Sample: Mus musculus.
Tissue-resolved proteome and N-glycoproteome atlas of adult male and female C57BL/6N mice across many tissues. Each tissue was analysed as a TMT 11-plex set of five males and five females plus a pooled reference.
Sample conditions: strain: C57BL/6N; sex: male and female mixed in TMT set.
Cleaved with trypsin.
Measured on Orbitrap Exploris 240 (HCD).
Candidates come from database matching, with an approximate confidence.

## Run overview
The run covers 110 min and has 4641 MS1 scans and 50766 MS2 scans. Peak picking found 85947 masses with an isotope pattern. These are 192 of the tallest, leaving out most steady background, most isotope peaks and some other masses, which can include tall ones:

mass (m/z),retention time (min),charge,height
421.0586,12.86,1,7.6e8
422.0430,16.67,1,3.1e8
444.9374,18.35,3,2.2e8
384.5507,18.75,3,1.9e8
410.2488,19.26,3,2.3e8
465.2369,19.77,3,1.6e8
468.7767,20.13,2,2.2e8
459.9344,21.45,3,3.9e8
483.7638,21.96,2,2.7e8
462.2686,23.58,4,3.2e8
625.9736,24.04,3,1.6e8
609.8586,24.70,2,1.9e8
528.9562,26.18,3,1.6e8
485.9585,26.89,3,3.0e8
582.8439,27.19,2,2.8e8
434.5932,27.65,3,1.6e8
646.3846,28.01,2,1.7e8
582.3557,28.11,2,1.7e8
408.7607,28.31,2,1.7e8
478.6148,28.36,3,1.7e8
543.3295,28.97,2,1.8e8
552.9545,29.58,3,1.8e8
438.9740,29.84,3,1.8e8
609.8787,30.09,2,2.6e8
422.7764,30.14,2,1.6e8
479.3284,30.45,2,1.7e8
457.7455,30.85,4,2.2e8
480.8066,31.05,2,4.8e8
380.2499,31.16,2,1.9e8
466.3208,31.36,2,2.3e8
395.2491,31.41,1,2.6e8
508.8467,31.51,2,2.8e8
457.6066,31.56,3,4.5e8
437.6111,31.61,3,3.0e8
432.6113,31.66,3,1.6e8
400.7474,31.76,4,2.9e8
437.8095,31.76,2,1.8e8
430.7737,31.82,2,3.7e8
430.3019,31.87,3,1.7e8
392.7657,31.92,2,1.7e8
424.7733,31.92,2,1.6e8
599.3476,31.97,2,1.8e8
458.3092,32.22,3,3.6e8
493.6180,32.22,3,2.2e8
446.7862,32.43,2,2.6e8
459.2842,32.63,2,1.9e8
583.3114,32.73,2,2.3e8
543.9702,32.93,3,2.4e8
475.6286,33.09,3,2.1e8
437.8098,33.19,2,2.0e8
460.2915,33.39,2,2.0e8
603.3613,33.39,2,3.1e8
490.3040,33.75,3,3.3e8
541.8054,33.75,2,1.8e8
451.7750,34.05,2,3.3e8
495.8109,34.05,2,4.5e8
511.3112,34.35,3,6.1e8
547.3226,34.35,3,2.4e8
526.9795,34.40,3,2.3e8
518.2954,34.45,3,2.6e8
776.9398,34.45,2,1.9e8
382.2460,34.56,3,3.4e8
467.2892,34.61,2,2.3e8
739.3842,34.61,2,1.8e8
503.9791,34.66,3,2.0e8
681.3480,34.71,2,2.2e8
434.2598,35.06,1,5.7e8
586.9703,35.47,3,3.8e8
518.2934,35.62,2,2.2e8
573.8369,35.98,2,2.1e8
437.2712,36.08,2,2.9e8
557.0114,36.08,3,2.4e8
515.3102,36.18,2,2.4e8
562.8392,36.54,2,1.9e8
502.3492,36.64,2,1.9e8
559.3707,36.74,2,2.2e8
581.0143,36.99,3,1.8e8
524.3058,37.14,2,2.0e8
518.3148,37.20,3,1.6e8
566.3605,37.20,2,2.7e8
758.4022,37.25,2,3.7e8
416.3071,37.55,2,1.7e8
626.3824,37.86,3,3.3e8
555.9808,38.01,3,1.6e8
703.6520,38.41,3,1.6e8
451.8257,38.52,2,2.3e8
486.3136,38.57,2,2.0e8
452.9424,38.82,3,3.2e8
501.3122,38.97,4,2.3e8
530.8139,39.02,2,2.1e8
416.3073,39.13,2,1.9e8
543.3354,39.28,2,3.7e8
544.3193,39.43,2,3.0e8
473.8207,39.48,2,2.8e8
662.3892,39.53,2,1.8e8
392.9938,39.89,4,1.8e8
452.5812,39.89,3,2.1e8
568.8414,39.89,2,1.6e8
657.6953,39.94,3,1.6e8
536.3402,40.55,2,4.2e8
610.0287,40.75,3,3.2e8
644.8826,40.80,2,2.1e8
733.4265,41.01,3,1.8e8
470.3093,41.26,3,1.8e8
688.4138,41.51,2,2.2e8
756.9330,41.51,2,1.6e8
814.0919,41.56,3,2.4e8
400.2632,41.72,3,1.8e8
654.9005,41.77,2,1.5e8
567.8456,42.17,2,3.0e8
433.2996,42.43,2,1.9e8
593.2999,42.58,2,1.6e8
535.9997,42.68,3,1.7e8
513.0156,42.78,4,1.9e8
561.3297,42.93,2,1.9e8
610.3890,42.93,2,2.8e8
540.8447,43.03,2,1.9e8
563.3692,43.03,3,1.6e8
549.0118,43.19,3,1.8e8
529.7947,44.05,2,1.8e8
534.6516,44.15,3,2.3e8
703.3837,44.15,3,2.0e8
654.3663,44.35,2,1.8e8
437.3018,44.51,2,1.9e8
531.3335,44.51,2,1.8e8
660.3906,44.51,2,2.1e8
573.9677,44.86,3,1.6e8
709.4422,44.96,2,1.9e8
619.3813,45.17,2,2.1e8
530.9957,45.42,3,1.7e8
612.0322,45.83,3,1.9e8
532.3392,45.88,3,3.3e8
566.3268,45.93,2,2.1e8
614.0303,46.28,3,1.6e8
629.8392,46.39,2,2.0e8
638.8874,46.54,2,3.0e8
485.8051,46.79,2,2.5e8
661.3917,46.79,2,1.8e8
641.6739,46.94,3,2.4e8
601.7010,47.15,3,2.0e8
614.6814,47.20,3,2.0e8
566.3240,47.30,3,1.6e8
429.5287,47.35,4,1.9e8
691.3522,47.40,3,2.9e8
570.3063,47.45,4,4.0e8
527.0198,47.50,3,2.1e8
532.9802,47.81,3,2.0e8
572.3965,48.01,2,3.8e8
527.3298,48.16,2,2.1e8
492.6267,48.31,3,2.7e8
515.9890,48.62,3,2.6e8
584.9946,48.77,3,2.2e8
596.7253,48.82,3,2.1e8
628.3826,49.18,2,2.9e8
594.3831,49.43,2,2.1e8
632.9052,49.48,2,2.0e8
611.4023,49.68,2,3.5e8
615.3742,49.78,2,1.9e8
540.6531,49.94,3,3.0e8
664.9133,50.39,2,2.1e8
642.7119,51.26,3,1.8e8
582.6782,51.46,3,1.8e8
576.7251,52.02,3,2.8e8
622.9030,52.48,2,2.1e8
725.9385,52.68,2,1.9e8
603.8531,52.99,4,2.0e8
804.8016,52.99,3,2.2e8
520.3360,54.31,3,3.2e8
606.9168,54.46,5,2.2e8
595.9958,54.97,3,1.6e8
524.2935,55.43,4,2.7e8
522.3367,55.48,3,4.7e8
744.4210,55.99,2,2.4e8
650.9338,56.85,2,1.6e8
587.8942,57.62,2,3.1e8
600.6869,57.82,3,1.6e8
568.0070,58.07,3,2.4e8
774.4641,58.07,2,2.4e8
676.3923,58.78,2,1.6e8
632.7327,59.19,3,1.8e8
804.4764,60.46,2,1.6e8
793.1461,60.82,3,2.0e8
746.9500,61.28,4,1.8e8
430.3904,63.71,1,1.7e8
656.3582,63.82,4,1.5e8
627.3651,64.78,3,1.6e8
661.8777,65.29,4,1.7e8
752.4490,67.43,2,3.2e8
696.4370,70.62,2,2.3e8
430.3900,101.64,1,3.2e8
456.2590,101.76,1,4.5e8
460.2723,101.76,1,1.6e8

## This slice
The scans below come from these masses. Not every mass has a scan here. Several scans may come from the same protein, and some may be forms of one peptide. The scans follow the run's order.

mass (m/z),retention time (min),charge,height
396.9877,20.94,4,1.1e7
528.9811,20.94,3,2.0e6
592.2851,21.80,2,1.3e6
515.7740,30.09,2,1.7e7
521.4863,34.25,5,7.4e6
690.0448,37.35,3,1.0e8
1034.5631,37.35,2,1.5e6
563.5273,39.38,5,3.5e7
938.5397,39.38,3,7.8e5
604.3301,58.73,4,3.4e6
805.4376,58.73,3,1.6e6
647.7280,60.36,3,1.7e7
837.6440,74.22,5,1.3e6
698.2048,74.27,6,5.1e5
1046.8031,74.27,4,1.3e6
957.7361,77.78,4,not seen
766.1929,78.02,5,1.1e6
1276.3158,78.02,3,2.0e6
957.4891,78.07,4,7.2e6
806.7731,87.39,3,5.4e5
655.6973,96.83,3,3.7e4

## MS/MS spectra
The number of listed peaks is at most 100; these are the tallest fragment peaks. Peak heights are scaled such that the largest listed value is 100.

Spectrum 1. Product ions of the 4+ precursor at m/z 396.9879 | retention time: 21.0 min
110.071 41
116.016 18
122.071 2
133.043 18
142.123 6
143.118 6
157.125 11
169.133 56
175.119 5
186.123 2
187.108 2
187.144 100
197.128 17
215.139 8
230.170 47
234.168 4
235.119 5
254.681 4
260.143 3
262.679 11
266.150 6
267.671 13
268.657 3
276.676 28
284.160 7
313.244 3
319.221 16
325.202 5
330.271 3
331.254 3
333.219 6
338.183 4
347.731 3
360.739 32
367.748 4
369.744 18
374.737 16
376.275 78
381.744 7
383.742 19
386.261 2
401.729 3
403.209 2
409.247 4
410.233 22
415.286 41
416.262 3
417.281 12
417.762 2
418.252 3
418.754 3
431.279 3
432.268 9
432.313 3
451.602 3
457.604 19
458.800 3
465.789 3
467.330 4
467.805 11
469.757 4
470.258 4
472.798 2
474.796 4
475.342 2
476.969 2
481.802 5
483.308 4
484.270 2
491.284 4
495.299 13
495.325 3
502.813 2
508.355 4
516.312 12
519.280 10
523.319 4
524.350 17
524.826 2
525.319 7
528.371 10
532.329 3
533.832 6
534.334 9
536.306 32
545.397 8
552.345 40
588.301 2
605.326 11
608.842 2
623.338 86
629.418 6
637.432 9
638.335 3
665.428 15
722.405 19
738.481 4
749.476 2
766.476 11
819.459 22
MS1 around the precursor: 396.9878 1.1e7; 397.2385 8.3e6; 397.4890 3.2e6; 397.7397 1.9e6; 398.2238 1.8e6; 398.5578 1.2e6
Peptide call: TLGK[+229.1629]HPVSC[+57.0215]K[+229.1629] (prob. 0.99)
Protein: Hydroxyacyl-coenzyme A dehydrogenase, mitochondrial (Hadh, Q61425)
What each peak is: 110.071 is H immonium; 133.043 is C(cam) immonium; 187.108 is internal VS; 187.144 is a2; 197.128 is b2-18; 215.139 is b2; 230.170 is whole tag; 235.119 is internal HP; 260.143 is y2-17^2; 266.150 is internal PVS-18; 268.657 is y2^2; 284.160 is internal PVS; 374.737 is b5-18^2; 376.275 is y1; 383.742 is b5^2; 410.233 is y5^2; 415.286 is internal GK[+229.1629]; 432.268 is b6^2; 457.604 is y8^3; 467.330 is internal K[+229.1629]H-28; 469.757 is y6-18^2; 470.258 is y6-18^2 isotope; 472.798 is b7-18^2; 481.802 is b7^2; 495.299 is y9^3; 495.325 is internal K[+229.1629]H; 516.312 is b8-18^2; 519.280 is y2-17; 525.319 is b8^2; 528.371 is internal LGK[+229.1629]; 536.306 is y2; 552.345 is internal GK[+229.1629]H; 605.326 is y3-18; 623.338 is y3; 629.418 is b4; 665.428 is internal LGK[+229.1629]H; 722.405 is y4; 738.481 is a5; 766.476 is b5; 819.459 is y5

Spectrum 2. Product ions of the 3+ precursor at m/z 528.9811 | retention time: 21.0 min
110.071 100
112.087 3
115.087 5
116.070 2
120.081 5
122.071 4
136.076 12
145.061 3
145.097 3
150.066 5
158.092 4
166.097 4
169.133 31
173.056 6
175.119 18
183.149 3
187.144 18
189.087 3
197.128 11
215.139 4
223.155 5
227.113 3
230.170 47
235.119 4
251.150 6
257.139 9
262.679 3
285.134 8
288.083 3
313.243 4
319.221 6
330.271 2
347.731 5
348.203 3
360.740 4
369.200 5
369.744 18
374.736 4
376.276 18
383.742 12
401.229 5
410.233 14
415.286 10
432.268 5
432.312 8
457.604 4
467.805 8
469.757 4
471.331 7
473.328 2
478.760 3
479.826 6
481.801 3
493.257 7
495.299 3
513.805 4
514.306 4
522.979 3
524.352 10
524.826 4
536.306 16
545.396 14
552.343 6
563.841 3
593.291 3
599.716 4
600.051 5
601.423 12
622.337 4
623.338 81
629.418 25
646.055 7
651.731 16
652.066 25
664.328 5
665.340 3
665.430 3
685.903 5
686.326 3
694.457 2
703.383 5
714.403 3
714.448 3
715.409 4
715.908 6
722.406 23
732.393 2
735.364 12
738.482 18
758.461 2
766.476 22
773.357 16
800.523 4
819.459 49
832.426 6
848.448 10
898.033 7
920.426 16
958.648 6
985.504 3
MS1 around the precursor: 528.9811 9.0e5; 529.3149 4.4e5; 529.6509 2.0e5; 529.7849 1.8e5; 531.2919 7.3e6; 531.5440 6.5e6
The same neutral mass as scan 1, in a different charge state and at about the same time. The peaks in common include scan 1's y1, y2, y3, y4, y5, y5^2, y8^3 and y9^3.
Peptide call: TLGK[+229.1629]HPVSC[+57.0215]K[+229.1629] (prob. 0.99)
Protein: Hydroxyacyl-coenzyme A dehydrogenase, mitochondrial (Hadh, Q61425)
What each peak is: 110.071 is H immonium; 187.144 is a2; 197.128 is b2-18; 215.139 is b2; 230.170 is whole tag; 235.119 is internal HP; 374.736 is b5-18^2; 376.276 is y1; 383.742 is b5^2; 401.229 is y5-18^2; 410.233 is y5^2; 415.286 is internal GK[+229.1629]; 432.268 is b6^2; 457.604 is y8^3; 469.757 is y6-18^2; 478.760 is y6^2; 481.801 is b7^2; 495.299 is y9^3; 522.979 is precursor-18^3; 536.306 is y2; 552.343 is internal GK[+229.1629]H; 601.423 is a4; 623.338 is y3; 629.418 is b4; 665.430 is internal LGK[+229.1629]H; 685.903 is y8^2; 722.406 is y4; 738.482 is a5; 766.476 is b5; 819.459 is y5

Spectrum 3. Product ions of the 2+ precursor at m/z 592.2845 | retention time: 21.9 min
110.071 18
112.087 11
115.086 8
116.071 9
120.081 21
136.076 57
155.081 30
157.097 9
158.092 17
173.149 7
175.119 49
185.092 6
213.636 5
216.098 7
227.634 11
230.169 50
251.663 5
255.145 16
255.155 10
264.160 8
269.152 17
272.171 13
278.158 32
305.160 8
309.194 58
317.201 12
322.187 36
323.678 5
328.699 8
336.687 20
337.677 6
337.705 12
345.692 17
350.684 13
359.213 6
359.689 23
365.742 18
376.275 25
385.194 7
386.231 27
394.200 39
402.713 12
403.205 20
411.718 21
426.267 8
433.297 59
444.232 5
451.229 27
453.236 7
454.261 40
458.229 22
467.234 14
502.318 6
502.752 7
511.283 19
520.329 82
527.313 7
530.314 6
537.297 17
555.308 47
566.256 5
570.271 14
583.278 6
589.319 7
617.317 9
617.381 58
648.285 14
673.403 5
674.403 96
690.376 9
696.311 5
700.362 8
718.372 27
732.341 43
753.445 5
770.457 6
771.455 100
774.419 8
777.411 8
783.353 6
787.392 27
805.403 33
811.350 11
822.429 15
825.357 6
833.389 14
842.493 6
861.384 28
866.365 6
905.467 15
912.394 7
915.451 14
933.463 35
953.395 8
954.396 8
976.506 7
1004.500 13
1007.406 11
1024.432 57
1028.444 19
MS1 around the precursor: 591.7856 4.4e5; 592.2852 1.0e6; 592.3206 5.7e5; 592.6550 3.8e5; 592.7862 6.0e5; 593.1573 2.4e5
Peptide call: [+229.1629]-EEC[+57.0215]YTPR (prob. 0.85)
Protein: Sodium/glucose cotransporter 1 (Slc5a1, Q8C3K6)
What each peak is: 112.087 is R-17 immonium; 136.076 is Y immonium; 158.092 is y1-17; 175.119 is y1; 230.169 is whole tag; 255.145 is y2-17; 272.171 is y2; 359.213 is b1; 583.278 is precursor-18^2; 648.285 is b3; 696.311 is y5; 783.353 is a4; 811.350 is b4; 825.357 is y6; 912.394 is b5

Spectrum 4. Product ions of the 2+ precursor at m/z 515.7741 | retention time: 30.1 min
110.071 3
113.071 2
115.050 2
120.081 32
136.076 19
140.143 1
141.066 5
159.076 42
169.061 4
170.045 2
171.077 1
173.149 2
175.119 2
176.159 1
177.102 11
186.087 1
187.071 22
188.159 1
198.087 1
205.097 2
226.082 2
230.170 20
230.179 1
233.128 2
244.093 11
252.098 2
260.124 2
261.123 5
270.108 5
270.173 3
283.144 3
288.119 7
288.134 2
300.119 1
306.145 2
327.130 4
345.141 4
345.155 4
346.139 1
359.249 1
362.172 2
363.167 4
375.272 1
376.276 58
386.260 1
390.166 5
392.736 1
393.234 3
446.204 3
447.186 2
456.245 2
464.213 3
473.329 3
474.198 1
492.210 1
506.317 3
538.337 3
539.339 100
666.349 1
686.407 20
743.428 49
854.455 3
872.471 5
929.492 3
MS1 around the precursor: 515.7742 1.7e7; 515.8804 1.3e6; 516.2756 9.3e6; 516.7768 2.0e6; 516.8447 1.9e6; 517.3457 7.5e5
Peptide call: TGEGFYK[+229.1629] (prob. 0.99)
Protein: Hydroxyacyl-coenzyme A dehydrogenase, mitochondrial (Hadh, Q61425)
What each peak is: 120.081 is F immonium; 136.076 is Y immonium; 141.066 is b2-18; 159.076 is b2; 169.061 is internal GE-18; 177.102 is internal GF-28; 187.071 is internal GE; 205.097 is internal GF; 226.082 is internal GEG-18; 230.170 is whole tag; 244.093 is internal GEG; 260.124 is a3; 270.108 is b3-18; 288.119 is b3; 327.130 is b4-18; 345.141 is b4; 359.249 is y1-17; 376.276 is y1; 456.245 is y6-18^2; 464.213 is a5; 474.198 is b5-18; 492.210 is b5; 539.339 is y2; 686.407 is y3; 743.428 is y4; 854.455 is y5-18; 872.471 is y5; 929.492 is y6

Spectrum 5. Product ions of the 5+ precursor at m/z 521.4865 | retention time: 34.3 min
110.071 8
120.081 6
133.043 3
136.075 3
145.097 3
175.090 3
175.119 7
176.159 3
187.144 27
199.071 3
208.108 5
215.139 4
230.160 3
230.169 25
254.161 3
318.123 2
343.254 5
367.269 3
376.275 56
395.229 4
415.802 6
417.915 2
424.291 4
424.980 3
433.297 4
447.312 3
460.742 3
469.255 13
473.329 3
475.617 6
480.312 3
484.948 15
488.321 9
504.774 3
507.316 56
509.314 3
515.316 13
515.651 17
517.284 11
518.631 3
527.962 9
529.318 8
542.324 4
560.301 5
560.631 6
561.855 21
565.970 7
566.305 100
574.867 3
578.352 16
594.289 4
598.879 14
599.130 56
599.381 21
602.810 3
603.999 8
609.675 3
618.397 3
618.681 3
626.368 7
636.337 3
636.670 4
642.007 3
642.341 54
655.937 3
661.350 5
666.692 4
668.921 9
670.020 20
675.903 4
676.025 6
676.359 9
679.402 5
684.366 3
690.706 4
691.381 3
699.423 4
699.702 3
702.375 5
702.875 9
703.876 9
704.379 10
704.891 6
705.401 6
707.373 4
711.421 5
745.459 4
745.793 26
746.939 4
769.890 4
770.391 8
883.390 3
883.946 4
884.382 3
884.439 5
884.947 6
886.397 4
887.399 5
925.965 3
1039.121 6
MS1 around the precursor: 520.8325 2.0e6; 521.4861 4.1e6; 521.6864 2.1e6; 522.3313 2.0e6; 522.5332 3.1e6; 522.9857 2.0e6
Peptide call: [+229.1629]-LHERGDASK[+229.1629]EDIDTAMK[+229.1629] (prob. 0.99)
Protein: Hydroxyacyl-coenzyme A dehydrogenase, mitochondrial (Hadh, Q61425)
What each peak is: 110.071 is H immonium; 230.169 is whole tag; 254.161 is y2^2; 343.254 is b1; 376.275 is y1; 460.742 is b6-17^2; 469.255 is b6^2; 480.312 is b2; 484.948 is b9^3; 504.774 is b7^2; 507.316 is y2; 527.962 is b10^3; 566.305 is b11^3; 578.352 is y3; 603.999 is b12^3; 642.341 is b13^3; 676.025 is b14^3; 676.359 is b14^3 isotope; 679.402 is y4; 699.702 is b15^3

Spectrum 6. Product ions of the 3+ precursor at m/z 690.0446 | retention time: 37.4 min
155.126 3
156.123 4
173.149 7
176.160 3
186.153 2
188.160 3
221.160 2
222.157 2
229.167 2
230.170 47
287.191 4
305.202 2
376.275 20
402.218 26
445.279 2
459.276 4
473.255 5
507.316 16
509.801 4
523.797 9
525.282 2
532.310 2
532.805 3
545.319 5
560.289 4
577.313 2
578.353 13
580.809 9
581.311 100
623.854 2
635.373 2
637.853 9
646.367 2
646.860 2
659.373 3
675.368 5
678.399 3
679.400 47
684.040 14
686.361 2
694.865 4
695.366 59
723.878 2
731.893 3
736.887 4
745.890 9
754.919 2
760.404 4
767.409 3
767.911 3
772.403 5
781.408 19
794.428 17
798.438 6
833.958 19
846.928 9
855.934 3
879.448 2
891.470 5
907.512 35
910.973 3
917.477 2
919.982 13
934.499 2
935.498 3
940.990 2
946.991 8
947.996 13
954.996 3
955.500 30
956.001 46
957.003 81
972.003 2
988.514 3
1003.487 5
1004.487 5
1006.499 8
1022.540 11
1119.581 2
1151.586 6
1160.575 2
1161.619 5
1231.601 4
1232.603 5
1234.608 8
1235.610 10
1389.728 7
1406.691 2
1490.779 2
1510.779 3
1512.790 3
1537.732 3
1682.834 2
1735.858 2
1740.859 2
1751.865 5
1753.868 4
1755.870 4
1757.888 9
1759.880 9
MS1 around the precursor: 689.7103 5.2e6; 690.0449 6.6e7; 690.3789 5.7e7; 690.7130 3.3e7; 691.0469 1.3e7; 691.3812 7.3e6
Against scan 5, this peptide measures about 535.28 Da lighter. Recurring here: scan 5's y1, y2, y3 and y4.
Peptide call: [+229.1629]-GDASK[+229.1629]EDIDTAMK[+229.1629] (prob. 0.99)
Protein: Hydroxyacyl-coenzyme A dehydrogenase, mitochondrial (Hadh, Q61425)
What each peak is: 230.170 is whole tag; 287.191 is b1; 376.275 is y1; 402.218 is b2; 459.276 is b5^2; 473.255 is b3; 507.316 is y2; 523.797 is b6^2; 560.289 is b4; 578.353 is y3; 581.311 is b7^2; 637.853 is b8^2; 679.400 is y4; 684.040 is precursor-18^3; 686.361 is b9-18^2; 695.366 is b9^2; 736.887 is b10-18^2; 745.890 is b10^2; 754.919 is y9^2; 772.403 is b11-18^2; 781.408 is b11^2; 794.428 is y5; 798.438 is y10^2; 833.958 is y11^2; 846.928 is b12^2; 891.470 is y12^2; 907.512 is y6; 1022.540 is y7; 1151.586 is y8; 1161.619 is b7; 1389.728 is b9; 1490.779 is b10

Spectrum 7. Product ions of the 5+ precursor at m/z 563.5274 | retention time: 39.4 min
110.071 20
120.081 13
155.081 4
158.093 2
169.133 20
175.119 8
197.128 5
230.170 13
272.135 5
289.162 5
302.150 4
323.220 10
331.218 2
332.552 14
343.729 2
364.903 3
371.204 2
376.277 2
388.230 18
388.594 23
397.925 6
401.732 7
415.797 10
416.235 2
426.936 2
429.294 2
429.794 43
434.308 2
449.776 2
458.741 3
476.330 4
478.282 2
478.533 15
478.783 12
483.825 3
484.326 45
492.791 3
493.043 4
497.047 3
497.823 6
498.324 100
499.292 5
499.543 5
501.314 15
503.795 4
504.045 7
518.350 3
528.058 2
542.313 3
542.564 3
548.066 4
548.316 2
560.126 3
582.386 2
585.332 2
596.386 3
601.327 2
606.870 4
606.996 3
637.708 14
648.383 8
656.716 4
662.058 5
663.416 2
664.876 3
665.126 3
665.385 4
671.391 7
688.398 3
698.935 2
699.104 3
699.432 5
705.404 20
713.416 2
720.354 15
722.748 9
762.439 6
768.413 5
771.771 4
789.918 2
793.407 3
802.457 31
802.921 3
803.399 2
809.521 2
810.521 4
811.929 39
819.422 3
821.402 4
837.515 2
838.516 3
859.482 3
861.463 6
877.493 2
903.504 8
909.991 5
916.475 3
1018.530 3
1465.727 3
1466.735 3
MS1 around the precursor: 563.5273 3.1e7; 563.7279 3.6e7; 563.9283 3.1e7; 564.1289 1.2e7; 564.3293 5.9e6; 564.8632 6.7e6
Peptide call: [+229.1629]-TLGK[+229.1629]HPVSC[+57.0215]K[+229.1629]DTPGFIVNR (prob. 0.99)
Protein: Hydroxyacyl-coenzyme A dehydrogenase, mitochondrial (Hadh, Q61425)
What each peak is: 110.071 is H immonium; 120.081 is F immonium; 155.081 is internal PG; 158.093 is y1-17; 169.133 is internal PV-28; 175.119 is y1; 197.128 is internal PV; 230.170 is whole tag; 272.135 is y2-17; 289.162 is y2; 302.150 is internal PGF; 331.218 is b1; 332.552 is b5^3; 364.903 is b6^3; 371.204 is y3-17; 388.230 is y3; 397.925 is b7^3; 401.732 is y7^2; 426.936 is b8^3; 429.794 is b4^2; 498.324 is b5^2; 560.126 is precursor-17^5; 596.386 is b7^2; 606.996 is y14^3; 637.708 is b11^3; 648.383 is y5; 671.391 is b12^3; 688.398 is y10^2; 705.404 is y6; 720.354 is internal SC[+57.0215]K[+229.1629]D; 722.748 is b14^3; 768.413 is y11^2; 771.771 is b15^3; 802.457 is y7; 802.921 is y12-18^2; 811.929 is y12^2; 861.463 is y13^2; 903.504 is y8; 909.991 is y14^2; 916.475 is internal PVSC[+57.0215]K[+229.1629]D; 1018.530 is y9

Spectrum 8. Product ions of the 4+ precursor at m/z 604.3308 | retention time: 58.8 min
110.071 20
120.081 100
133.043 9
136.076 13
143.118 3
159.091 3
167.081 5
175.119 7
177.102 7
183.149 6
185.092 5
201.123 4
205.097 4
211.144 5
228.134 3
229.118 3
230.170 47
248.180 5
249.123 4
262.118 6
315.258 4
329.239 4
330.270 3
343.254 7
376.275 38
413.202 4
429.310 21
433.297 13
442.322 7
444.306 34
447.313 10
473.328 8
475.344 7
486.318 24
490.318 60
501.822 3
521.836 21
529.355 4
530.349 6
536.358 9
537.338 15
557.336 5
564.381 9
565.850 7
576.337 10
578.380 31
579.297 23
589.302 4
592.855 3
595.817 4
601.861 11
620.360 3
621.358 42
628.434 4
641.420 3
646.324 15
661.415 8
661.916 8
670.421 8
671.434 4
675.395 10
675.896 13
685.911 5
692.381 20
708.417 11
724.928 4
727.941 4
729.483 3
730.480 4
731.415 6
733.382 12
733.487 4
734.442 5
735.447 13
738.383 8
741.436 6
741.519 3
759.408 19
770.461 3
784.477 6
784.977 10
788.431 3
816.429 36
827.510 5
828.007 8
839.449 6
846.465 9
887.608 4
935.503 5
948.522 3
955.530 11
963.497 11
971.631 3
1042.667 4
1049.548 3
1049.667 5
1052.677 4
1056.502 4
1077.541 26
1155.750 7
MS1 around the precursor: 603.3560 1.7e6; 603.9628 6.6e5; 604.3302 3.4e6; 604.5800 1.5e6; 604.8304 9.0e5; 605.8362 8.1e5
Peptide call: [+229.1629]-AYDLFC[+57.0215]GLDQDK[+229.1629]GPK[+229.1629] (prob. 0.99)
Protein: Sodium/glucose cotransporter 1 (Slc5a1, Q8C3K6)
What each peak is: 120.081 is F immonium; 133.043 is C(cam) immonium; 136.076 is Y immonium; 230.170 is whole tag; 376.275 is y1; 444.306 is y4^2; 473.328 is y2; 501.822 is y5^2; 530.349 is y3; 557.336 is y6-17^2; 565.850 is y6^2; 579.297 is b3; 692.381 is b4; 708.417 is y9^2; 788.431 is y10^2; 839.449 is b5; 887.608 is y4; 1056.502 is b7

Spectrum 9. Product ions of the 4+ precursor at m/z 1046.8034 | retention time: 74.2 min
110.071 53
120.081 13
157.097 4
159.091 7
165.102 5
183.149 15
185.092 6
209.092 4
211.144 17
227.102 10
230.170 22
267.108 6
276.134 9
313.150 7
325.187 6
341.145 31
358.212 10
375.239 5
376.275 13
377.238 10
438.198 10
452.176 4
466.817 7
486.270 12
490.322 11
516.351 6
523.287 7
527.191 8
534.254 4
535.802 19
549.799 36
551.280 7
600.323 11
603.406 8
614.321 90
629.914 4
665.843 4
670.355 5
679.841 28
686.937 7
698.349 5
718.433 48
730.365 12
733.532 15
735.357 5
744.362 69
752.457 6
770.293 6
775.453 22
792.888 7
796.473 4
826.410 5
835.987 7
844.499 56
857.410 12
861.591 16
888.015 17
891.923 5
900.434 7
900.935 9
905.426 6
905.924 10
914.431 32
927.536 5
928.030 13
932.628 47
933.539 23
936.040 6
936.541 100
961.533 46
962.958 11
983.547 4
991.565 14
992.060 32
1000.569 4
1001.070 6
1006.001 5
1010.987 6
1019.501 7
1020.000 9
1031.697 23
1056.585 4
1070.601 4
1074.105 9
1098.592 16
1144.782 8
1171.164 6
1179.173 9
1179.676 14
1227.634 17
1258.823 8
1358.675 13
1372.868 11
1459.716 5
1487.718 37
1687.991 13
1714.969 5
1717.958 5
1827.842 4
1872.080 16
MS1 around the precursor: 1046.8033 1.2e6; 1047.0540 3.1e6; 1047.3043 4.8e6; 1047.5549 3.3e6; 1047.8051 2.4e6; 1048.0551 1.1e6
Peptide call: [+229.1629]-FILDGWHEMEPENPLFQPSPSMNNLVAQK[+229.1629]K[+229.1629] (prob. 0.99)
Protein: Hydroxyacyl-coenzyme A dehydrogenase, mitochondrial (Hadh, Q61425)
What each peak is: 110.071 is H immonium; 120.081 is F immonium; 157.097 is internal PS-28; 159.091 is W immonium; 183.149 is internal PL-28; 185.092 is internal PS; 209.092 is internal EP-18; 211.144 is internal PL; 227.102 is internal EP; 230.170 is whole tag; 267.108 is internal HE; 276.134 is internal FQ; 313.150 is internal QPS; 325.187 is internal NPL; 341.145 is internal PEN; 358.212 is internal PLF; 376.275 is y1; 377.238 is b1; 438.198 is internal PENP; 466.817 is y4^2; 486.270 is internal PLFQ; 490.322 is b2; 516.351 is y5^2; 527.191 is internal HEME; 549.799 is b7^2; 551.280 is internal PENPL; 603.406 is b3; 614.321 is b8^2; 629.914 is y7^2; 670.355 is internal PLFQPS; 679.841 is b9^2; 686.937 is y8^2; 698.349 is internal PENPLF; 718.433 is b4; 733.532 is y2; 735.357 is b10-18^2; 744.362 is b10^2; 752.457 is y9^2; 775.453 is b5; 792.888 is b11^2; 835.987 is y11-17^2; 844.499 is y11^2; 857.410 is b12^2; 861.591 is y3; 888.015 is y12^2; 905.426 is b13-18^2; 905.924 is b13-17^2; 914.431 is b13^2; 927.536 is y13-18^2; 928.030 is y13-17^2; 932.628 is y4; 933.539 is a6; 936.541 is y13^2; 961.533 is b6; 962.958 is b14^2; 991.565 is y14-18^2; 992.060 is y14-17^2; 1000.569 is y14^2; 1001.070 is y14^2 isotope; 1010.987 is b15-17^2; 1019.501 is b15^2; 1020.000 is b15^2 isotope; 1031.697 is y5; 1070.601 is a7; 1074.105 is y15^2; 1098.592 is b7; 1144.782 is y6; 1179.173 is y17^2; 1179.676 is y17^2 isotope; 1227.634 is b8; 1258.823 is y7; 1358.675 is b9; 1372.868 is y8; 1459.716 is a10; 1487.718 is b10; 1687.991 is y11; 1827.842 is b13; 1872.080 is y13

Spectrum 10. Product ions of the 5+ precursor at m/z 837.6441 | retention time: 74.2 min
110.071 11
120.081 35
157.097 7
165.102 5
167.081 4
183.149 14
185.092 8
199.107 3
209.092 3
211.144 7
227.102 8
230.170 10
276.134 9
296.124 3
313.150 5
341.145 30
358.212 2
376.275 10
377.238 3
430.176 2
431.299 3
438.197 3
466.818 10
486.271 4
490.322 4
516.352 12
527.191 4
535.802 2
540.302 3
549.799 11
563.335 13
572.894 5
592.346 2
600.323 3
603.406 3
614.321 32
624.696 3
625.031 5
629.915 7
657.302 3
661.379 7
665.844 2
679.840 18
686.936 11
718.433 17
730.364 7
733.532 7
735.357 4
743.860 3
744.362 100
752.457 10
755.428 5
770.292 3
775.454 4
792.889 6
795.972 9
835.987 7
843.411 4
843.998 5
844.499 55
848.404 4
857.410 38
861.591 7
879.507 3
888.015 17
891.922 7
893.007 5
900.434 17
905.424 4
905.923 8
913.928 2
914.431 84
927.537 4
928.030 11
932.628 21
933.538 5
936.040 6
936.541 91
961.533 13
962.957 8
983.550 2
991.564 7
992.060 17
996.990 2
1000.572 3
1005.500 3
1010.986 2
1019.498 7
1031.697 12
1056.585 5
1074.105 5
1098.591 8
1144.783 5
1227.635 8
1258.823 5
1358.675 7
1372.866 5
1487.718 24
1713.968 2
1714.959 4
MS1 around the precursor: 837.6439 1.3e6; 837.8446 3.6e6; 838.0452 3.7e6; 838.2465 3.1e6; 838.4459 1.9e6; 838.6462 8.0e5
The same neutral mass as scan 9, at another charge and at about the same time. Shared peaks include that scan's y8, y8^2, y9^2, y11^2, y12^2, y13^2, y14^2 and y15^2.
Peptide call: [+229.1629]-FILDGWHEMEPENPLFQPSPSMNNLVAQK[+229.1629]K[+229.1629] (prob. 0.99)
Protein: Hydroxyacyl-coenzyme A dehydrogenase, mitochondrial (Hadh, Q61425)
What each peak is: 110.071 is H immonium; 120.081 is F immonium; 157.097 is internal PS-28; 167.081 is internal PS-18; 183.149 is internal PL-28; 185.092 is internal PS; 199.107 is internal EP-28; 209.092 is internal EP-18; 211.144 is internal PL; 227.102 is internal EP; 230.170 is whole tag; 276.134 is internal FQ; 313.150 is internal QPS; 341.145 is internal PEN; 358.212 is internal PLF; 376.275 is y1; 377.238 is b1; 430.176 is internal PSMN; 431.299 is y3^2; 438.197 is internal PENP; 466.818 is y4^2; 486.271 is internal PLFQ; 490.322 is b2; 516.352 is y5^2; 527.191 is internal HEME; 549.799 is b7^2; 563.335 is y11^3; 572.894 is y6^2; 592.346 is y12^3; 603.406 is b3; 614.321 is b8^2; 624.696 is y13^3; 625.031 is y13^3 isotope; 629.915 is y7^2; 657.302 is internal PSMNNL; 679.840 is b9^2; 686.936 is y8^2; 718.433 is b4; 733.532 is y2; 735.357 is b10-18^2; 744.362 is b10^2; 752.457 is y9^2; 775.454 is b5; 792.889 is b11^2; 795.972 is y10^2; 835.987 is y11-17^2; 844.499 is y11^2; 848.404 is b12-18^2; 857.410 is b12^2; 861.591 is y3; 879.507 is y12-17^2; 888.015 is y12^2; 905.424 is b13-18^2; 905.923 is b13-17^2; 914.431 is b13^2; 927.537 is y13-18^2; 928.030 is y13-17^2; 932.628 is y4; 933.538 is a6; 936.541 is y13^2; 961.533 is b6; 962.957 is b14^2; 991.564 is y14-18^2; 992.060 is y14-17^2; 1000.572 is y14^2; 1010.986 is b15-17^2; 1019.498 is b15^2; 1031.697 is y5; 1074.105 is y15^2; 1098.591 is b7; 1144.783 is y6; 1227.635 is b8; 1258.823 is y7; 1358.675 is b9; 1372.866 is y8; 1487.718 is b10

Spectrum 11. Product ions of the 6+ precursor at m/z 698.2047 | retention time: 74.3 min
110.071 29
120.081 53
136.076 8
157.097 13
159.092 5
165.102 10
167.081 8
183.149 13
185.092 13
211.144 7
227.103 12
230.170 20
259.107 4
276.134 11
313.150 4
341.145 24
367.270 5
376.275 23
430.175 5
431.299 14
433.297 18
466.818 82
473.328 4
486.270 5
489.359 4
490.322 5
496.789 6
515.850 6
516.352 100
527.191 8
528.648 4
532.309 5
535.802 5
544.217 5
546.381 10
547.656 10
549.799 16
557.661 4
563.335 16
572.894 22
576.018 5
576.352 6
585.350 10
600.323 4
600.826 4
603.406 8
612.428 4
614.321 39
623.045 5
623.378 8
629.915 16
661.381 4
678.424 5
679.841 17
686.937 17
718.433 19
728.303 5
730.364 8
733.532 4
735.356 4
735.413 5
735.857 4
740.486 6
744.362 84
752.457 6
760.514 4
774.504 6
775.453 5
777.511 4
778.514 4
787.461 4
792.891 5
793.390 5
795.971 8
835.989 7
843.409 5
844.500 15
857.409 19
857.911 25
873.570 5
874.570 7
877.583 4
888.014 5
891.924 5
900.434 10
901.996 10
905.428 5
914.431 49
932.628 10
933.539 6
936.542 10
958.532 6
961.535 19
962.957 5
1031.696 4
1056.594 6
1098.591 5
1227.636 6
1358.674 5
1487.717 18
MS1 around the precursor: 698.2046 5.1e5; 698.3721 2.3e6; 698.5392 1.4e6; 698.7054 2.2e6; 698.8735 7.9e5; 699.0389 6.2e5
The same neutral mass as scan 9, in a different charge state and at about the same time. Shared peaks include scan 9's y5, y5^2, y7^2, y8^2, y9^2, y11^2, y12^2 and y13^2.
Peptide call: [+229.1629]-FILDGWHEMEPENPLFQPSPSMNNLVAQK[+229.1629]K[+229.1629] (prob. 0.99)
Protein: Hydroxyacyl-coenzyme A dehydrogenase, mitochondrial (Hadh, Q61425)
What each peak is: 110.071 is H immonium; 120.081 is F immonium; 157.097 is internal PS-28; 159.092 is W immonium; 167.081 is internal PS-18; 183.149 is internal PL-28; 185.092 is internal PS; 211.144 is internal PL; 227.103 is internal EP; 230.170 is whole tag; 276.134 is internal FQ; 313.150 is internal QPS; 341.145 is internal PEN; 367.270 is y2^2; 376.275 is y1; 430.175 is internal PSMN; 431.299 is y3^2; 466.818 is y4^2; 486.270 is internal PLFQ; 490.322 is b2; 516.352 is y5^2; 527.191 is internal HEME; 544.217 is internal PSMNN; 549.799 is b7^2; 563.335 is y11^3; 572.894 is y6^2; 603.406 is b3; 614.321 is b8^2; 629.915 is y7^2; 678.424 is y8-17^2; 679.841 is b9^2; 686.937 is y8^2; 718.433 is b4; 733.532 is y2; 735.356 is b10-18^2; 735.857 is b10-18^2 isotope; 744.362 is b10^2; 752.457 is y9^2; 775.453 is b5; 787.461 is y10-17^2; 792.891 is b11^2; 793.390 is b11^2 isotope; 795.971 is y10^2; 835.989 is y11-17^2; 844.500 is y11^2; 857.409 is b12^2; 857.911 is b12^2 isotope; 888.014 is y12^2; 905.428 is b13-18^2; 914.431 is b13^2; 932.628 is y4; 933.539 is a6; 936.542 is y13^2; 961.535 is b6; 962.957 is b14^2; 1031.696 is y5; 1098.591 is b7; 1227.636 is b8; 1358.674 is b9; 1487.717 is b10

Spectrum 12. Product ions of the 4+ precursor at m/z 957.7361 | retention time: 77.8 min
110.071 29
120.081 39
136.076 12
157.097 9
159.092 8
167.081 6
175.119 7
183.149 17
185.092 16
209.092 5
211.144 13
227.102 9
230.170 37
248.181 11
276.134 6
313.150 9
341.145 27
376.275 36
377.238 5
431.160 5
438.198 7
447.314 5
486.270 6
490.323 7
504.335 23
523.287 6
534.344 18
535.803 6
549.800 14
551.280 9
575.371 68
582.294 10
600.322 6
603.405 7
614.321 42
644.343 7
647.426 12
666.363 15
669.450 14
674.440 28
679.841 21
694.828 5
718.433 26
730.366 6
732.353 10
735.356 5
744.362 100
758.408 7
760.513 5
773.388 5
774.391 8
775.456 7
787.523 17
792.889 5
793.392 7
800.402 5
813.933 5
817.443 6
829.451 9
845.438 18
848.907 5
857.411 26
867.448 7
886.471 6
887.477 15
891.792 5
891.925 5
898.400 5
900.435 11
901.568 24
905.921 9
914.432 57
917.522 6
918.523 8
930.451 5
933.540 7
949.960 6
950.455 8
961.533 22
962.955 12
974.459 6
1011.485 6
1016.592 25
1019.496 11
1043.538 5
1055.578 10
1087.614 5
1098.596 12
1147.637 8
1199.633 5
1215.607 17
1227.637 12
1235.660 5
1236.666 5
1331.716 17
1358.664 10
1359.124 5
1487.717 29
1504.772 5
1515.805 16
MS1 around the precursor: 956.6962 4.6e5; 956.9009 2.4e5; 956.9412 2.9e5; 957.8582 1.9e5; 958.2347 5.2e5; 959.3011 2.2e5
Against scan 10, this peptide measures about 356.27 Da lighter. Shared peaks include scan 10's b10, b10^2, b11^2, b12^2, b13^2, b14^2, b15^2 and y1. Moved by the same mass, divided by the ion's charge: that scan's y8 to 1016.592 (y7 here), y11^2 to 666.363 (y10^2 here), y13^2 to 758.408 (y12^2 here).
Peptide call: [+229.1629]-FILDGWHEMEPENPLFQPSPSMN[+0.9840]NLVAQK[+229.1629] (prob. 0.95)
Protein: Hydroxyacyl-coenzyme A dehydrogenase, mitochondrial (Hadh, Q61425)
What each peak is: 110.071 is H immonium; 120.081 is F immonium; 157.097 is internal PS-28; 159.092 is W immonium; 167.081 is internal PS-18; 183.149 is internal PL-28; 185.092 is internal PS; 209.092 is internal EP-18; 211.144 is internal PL; 227.102 is internal EP; 230.170 is whole tag; 276.134 is internal FQ; 313.150 is internal QPS; 341.145 is internal PEN; 376.275 is y1; 377.238 is b1; 431.160 is internal PSMN[+0.9840]; 438.198 is internal PENP; 486.270 is internal PLFQ; 490.323 is b2; 504.335 is y2; 549.800 is b7^2; 551.280 is internal PENPL; 575.371 is y3; 603.405 is b3; 614.321 is b8^2; 666.363 is y10^2; 674.440 is y4; 679.841 is b9^2; 718.433 is b4; 735.356 is b10-18^2; 744.362 is b10^2; 758.408 is y12^2; 775.456 is b5; 787.523 is y5; 792.889 is b11^2; 793.392 is b11^2 isotope; 857.411 is b12^2; 901.568 is y6; 905.921 is b13-17^2; 914.432 is b13^2; 933.540 is a6; 961.533 is b6; 962.955 is b14^2; 1016.592 is y7; 1019.496 is b15^2; 1098.596 is b7; 1147.637 is y8; 1199.633 is a8; 1227.637 is b8; 1331.716 is y10; 1358.664 is b9; 1487.717 is b10; 1515.805 is y12

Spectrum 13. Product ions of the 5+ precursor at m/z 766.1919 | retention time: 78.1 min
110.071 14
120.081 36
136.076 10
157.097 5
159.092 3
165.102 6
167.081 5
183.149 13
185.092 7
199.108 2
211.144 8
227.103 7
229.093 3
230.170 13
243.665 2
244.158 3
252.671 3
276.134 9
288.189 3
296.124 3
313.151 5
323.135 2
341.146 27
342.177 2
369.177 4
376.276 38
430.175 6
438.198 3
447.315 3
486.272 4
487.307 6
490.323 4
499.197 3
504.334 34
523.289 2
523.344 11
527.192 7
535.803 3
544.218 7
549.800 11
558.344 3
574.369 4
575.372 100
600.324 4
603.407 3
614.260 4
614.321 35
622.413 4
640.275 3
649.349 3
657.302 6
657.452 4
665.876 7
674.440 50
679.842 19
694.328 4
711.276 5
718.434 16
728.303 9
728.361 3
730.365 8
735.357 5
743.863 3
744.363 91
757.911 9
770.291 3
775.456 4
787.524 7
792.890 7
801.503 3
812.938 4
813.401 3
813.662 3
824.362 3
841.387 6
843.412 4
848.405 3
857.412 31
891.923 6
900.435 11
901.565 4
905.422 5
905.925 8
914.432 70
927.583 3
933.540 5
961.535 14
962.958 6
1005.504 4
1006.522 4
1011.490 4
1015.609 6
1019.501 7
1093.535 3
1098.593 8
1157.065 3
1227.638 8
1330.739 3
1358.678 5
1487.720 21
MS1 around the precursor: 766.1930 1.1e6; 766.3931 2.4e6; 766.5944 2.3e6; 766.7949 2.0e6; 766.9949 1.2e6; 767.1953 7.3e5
Relative to scan 12, the neutral mass is about 0.99 Da lighter. The peaks in common include that scan's b14^2, b15^2, y1, y2, y3, y4, y5 and y6. Shifted by that mass, divided by the ion's charge: that scan's y7 to 1015.609, y10 to 1330.739, y10^2 to 665.876, y12^2 to 757.911.
Peptide call: [+229.1629]-FILDGWHEMEPENPLFQPSPSMNNLVAQK[+229.1629] (prob. 0.99)
Protein: Hydroxyacyl-coenzyme A dehydrogenase, mitochondrial (Hadh, Q61425)
What each peak is: 110.071 is H immonium; 120.081 is F immonium; 157.097 is internal PS-28; 159.092 is W immonium; 167.081 is internal PS-18; 183.149 is internal PL-28; 185.092 is internal PS; 199.108 is internal EP-28; 211.144 is internal PL; 227.103 is internal EP; 229.093 is internal NN; 230.170 is whole tag; 244.158 is y2-17^2; 252.671 is y2^2; 276.134 is internal FQ; 288.189 is y3^2; 313.151 is internal QPS; 323.135 is internal PEN-18; 341.146 is internal PEN; 342.177 is internal NNL; 369.177 is internal PSPS; 376.276 is y1; 430.175 is internal PSMN; 438.198 is internal PENP; 486.272 is internal PLFQ; 487.307 is y2-17; 490.323 is b2; 504.334 is y2; 527.192 is internal HEME; 544.218 is internal PSMNN; 549.800 is b7^2; 558.344 is y3-17; 575.372 is y3; 603.407 is b3; 614.260 is internal PSPSMN; 614.321 is b8^2; 657.302 is internal PSMNNL; 665.876 is y10^2; 674.440 is y4; 679.842 is b9^2; 718.434 is b4; 735.357 is b10-18^2; 744.363 is b10^2; 757.911 is y12^2; 775.456 is b5; 787.524 is y5; 792.890 is b11^2; 812.938 is y13-18^2; 848.405 is b12-18^2; 857.412 is b12^2; 901.565 is y6; 905.422 is b13-18^2; 905.925 is b13-17^2; 914.432 is b13^2; 933.540 is a6; 961.535 is b6; 962.958 is b14^2; 1015.609 is y7; 1019.501 is b15^2; 1098.593 is b7; 1157.065 is b17^2; 1227.638 is b8; 1330.739 is y10; 1358.678 is b9; 1487.720 is b10

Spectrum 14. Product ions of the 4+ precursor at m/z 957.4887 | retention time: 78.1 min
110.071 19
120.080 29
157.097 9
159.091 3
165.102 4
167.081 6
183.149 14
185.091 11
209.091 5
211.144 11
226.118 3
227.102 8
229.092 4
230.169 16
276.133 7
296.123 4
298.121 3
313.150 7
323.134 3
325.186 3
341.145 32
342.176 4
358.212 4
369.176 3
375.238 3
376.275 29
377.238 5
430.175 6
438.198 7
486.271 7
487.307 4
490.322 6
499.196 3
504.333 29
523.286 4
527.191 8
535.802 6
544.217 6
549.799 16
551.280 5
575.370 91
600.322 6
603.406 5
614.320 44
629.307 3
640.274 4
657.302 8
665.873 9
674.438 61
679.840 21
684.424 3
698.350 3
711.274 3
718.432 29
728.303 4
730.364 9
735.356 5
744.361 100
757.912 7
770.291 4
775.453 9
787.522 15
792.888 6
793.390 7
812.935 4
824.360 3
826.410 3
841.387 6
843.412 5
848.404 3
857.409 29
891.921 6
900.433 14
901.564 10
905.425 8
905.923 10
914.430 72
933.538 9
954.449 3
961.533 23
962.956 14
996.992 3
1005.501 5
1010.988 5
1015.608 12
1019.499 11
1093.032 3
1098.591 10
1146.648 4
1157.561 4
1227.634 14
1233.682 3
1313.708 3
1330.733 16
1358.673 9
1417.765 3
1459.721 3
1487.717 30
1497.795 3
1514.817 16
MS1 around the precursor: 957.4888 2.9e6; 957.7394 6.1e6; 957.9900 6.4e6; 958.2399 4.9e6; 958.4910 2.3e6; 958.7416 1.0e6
Same neutral mass as scan 13, in a different charge state and at about the same time. Recurring here: that scan's y3, y4, y5, y6, y7, y10, y10^2 and y12^2.
Peptide call: [+229.1629]-FILDGWHEMEPENPLFQPSPSMNNLVAQK[+229.1629] (prob. 0.99)
Protein: Hydroxyacyl-coenzyme A dehydrogenase, mitochondrial (Hadh, Q61425)
What each peak is: 110.071 is H immonium; 120.080 is F immonium; 157.097 is internal PS-28; 159.091 is W immonium; 167.081 is internal PS-18; 183.149 is internal PL-28; 185.091 is internal PS; 209.091 is internal EP-18; 211.144 is internal PL; 226.118 is internal QP; 227.102 is internal EP; 229.092 is internal NN; 230.169 is whole tag; 276.133 is internal FQ; 313.150 is internal QPS; 323.134 is internal PEN-18; 325.186 is internal NPL; 341.145 is internal PEN; 342.176 is internal NNL; 358.212 is internal PLF; 369.176 is internal PSPS; 376.275 is y1; 377.238 is b1; 430.175 is internal PSMN; 438.198 is internal PENP; 486.271 is internal PLFQ; 487.307 is y2-17; 490.322 is b2; 504.333 is y2; 527.191 is internal HEME; 544.217 is internal PSMNN; 549.799 is b7^2; 551.280 is internal PENPL; 575.370 is y3; 603.406 is b3; 614.320 is b8^2; 657.302 is internal PSMNNL; 665.873 is y10^2; 674.438 is y4; 679.840 is b9^2; 698.350 is internal PENPLF; 718.432 is b4; 735.356 is b10-18^2; 744.361 is b10^2; 757.912 is y12^2; 775.453 is b5; 787.522 is y5; 792.888 is b11^2; 793.390 is b11^2 isotope; 812.935 is y13-18^2; 848.404 is b12-18^2; 857.409 is b12^2; 901.564 is y6; 905.425 is b13-18^2; 905.923 is b13-17^2; 914.430 is b13^2; 933.538 is a6; 954.449 is b14-17^2; 961.533 is b6; 962.956 is b14^2; 1010.988 is b15-17^2; 1015.608 is y7; 1019.499 is b15^2; 1093.032 is b16^2; 1098.591 is b7; 1146.648 is y8; 1227.634 is b8; 1233.682 is y9; 1313.708 is y10-17; 1330.733 is y10; 1358.673 is b9; 1417.765 is y11; 1459.721 is a10; 1487.717 is b10; 1497.795 is y12-17; 1514.817 is y12

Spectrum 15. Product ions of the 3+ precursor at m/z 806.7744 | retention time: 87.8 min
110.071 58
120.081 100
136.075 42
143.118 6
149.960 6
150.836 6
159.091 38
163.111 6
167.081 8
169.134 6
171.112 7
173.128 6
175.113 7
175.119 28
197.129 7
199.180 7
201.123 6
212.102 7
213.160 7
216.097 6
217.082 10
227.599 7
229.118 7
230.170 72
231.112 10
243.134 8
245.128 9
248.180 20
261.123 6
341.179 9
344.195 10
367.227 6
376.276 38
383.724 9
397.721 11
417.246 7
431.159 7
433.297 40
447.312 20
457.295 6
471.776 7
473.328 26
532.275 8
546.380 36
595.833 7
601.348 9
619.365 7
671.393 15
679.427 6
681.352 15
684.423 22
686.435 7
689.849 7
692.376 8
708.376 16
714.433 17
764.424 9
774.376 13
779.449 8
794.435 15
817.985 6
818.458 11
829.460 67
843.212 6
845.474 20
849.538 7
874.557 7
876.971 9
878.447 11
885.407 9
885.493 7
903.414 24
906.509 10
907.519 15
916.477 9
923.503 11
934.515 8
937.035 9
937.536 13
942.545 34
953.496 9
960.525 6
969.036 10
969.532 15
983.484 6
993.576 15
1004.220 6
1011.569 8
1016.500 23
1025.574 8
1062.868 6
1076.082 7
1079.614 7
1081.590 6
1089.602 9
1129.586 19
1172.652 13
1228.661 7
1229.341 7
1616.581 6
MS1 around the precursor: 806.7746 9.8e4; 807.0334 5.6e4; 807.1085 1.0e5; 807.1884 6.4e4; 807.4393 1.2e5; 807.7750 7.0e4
Peptide call: [+229.1629]-VQSGLDLFTVLLEQNDLER (prob. 0.99)
Protein: FAS-associated death domain protein (Fadd, Q61160)
What each peak is: 120.081 is F immonium; 175.119 is y1; 230.170 is whole tag; 417.246 is y3; 457.295 is b2; 532.275 is y4; 601.348 is b4; 686.435 is a5; 714.433 is b5; 774.376 is y6; 829.460 is b6; 885.407 is y7-18; 903.414 is y7; 942.545 is b7; 1016.500 is y8; 1089.602 is b8; 1129.586 is y9; 1172.652 is b9-18; 1228.661 is y10

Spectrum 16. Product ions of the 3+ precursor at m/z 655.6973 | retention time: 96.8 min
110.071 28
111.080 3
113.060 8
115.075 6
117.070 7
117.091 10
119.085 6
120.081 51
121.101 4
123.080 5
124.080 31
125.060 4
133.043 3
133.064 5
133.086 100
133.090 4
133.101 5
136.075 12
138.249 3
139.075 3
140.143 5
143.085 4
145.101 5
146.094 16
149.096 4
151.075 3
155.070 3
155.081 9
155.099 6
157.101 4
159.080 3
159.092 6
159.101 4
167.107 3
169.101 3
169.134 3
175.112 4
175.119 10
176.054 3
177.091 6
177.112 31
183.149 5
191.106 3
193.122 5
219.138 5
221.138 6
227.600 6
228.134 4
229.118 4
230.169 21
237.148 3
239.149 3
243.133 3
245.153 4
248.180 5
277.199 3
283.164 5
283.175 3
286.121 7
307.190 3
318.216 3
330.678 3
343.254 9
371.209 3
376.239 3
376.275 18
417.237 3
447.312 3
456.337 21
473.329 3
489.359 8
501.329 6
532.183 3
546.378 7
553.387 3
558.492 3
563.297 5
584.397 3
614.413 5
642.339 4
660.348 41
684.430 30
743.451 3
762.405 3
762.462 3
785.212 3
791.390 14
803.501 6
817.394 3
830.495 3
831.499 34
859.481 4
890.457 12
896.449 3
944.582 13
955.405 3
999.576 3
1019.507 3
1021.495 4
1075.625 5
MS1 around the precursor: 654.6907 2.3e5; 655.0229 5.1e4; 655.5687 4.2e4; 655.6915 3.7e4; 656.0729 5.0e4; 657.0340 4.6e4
Peptide call: [+229.1629]-LLPMFLMVMPGMISR (prob. 0.99)
Protein: Sodium/glucose cotransporter 1 (Slc5a1, Q8C3K6) (or a close relative)
What each peak is: 120.081 is F immonium; 175.119 is y1; 230.169 is whole tag; 286.121 is internal MPG; 330.678 is y6^2; 343.254 is b1; 456.337 is b2; 553.387 is b3; 563.297 is y5; 642.339 is y6-18; 660.348 is y6; 684.430 is b4; 791.390 is y7; 803.501 is a5; 831.499 is b5; 890.457 is y8; 944.582 is b6; 1021.495 is y9; 1075.625 is b7

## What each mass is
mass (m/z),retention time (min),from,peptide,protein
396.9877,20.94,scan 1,TLGK[+229.1629]HPVSC[+57.0215]K[+229.1629],Hadh
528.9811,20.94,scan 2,TLGK[+229.1629]HPVSC[+57.0215]K[+229.1629],Hadh
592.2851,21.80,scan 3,[+229.1629]-EEC[+57.0215]YTPR,Slc5a1
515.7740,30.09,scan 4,TGEGFYK[+229.1629],Hadh
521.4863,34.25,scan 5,[+229.1629]-LHERGDASK[+229.1629]EDIDTAMK[+229.1629],Hadh
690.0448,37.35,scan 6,[+229.1629]-GDASK[+229.1629]EDIDTAMK[+229.1629],Hadh
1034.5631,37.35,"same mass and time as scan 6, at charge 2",[+229.1629]-GDASK[+229.1629]EDIDTAMK[+229.1629],Hadh
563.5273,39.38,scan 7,[+229.1629]-TLGK[+229.1629]HPVSC[+57.0215]K[+229.1629]DTPGFIVNR,Hadh
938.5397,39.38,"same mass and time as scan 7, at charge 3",[+229.1629]-TLGK[+229.1629]HPVSC[+57.0215]K[+229.1629]DTPGFIVNR,Hadh
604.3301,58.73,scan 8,[+229.1629]-AYDLFC[+57.0215]GLDQDK[+229.1629]GPK[+229.1629],Slc5a1
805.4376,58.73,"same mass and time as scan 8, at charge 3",[+229.1629]-AYDLFC[+57.0215]GLDQDK[+229.1629]GPK[+229.1629],Slc5a1
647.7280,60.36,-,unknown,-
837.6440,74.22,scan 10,[+229.1629]-FILDGWHEMEPENPLFQPSPSMNNLVAQK[+229.1629]K[+229.1629],Hadh
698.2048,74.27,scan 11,[+229.1629]-FILDGWHEMEPENPLFQPSPSMNNLVAQK[+229.1629]K[+229.1629],Hadh
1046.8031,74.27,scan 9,[+229.1629]-FILDGWHEMEPENPLFQPSPSMNNLVAQK[+229.1629]K[+229.1629],Hadh
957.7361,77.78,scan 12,[+229.1629]-FILDGWHEMEPENPLFQPSPSMN[+0.9840]NLVAQK[+229.1629],Hadh
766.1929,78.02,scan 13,[+229.1629]-FILDGWHEMEPENPLFQPSPSMNNLVAQK[+229.1629],Hadh
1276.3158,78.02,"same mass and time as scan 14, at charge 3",[+229.1629]-FILDGWHEMEPENPLFQPSPSMNNLVAQK[+229.1629],Hadh
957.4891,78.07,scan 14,[+229.1629]-FILDGWHEMEPENPLFQPSPSMNNLVAQK[+229.1629],Hadh
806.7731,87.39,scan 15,[+229.1629]-VQSGLDLFTVLLEQNDLER,Fadd
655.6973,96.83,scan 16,[+229.1629]-LLPMFLMVMPGMISR,Slc5a1 (or a close relative)

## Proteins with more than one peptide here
- Scans 1, 2, 4, 5, 6, 7, 9, 10, 11, 12, 13 and 14: 7 peptides of Hydroxyacyl-coenzyme A dehydrogenase, mitochondrial (Hadh, Q61425). These scans cover residues 203-221, 233-249, 272-301 and 306-312 of its 314 residues.
- Scans 3, 8 and 16: 3 peptides of Sodium/glucose cotransporter 1 (Slc5a1, Q8C3K6). These scans cover residues 253-259, 322-336 and 606-620 of its 665 residues. 1 of the peptides could also come from a close relative.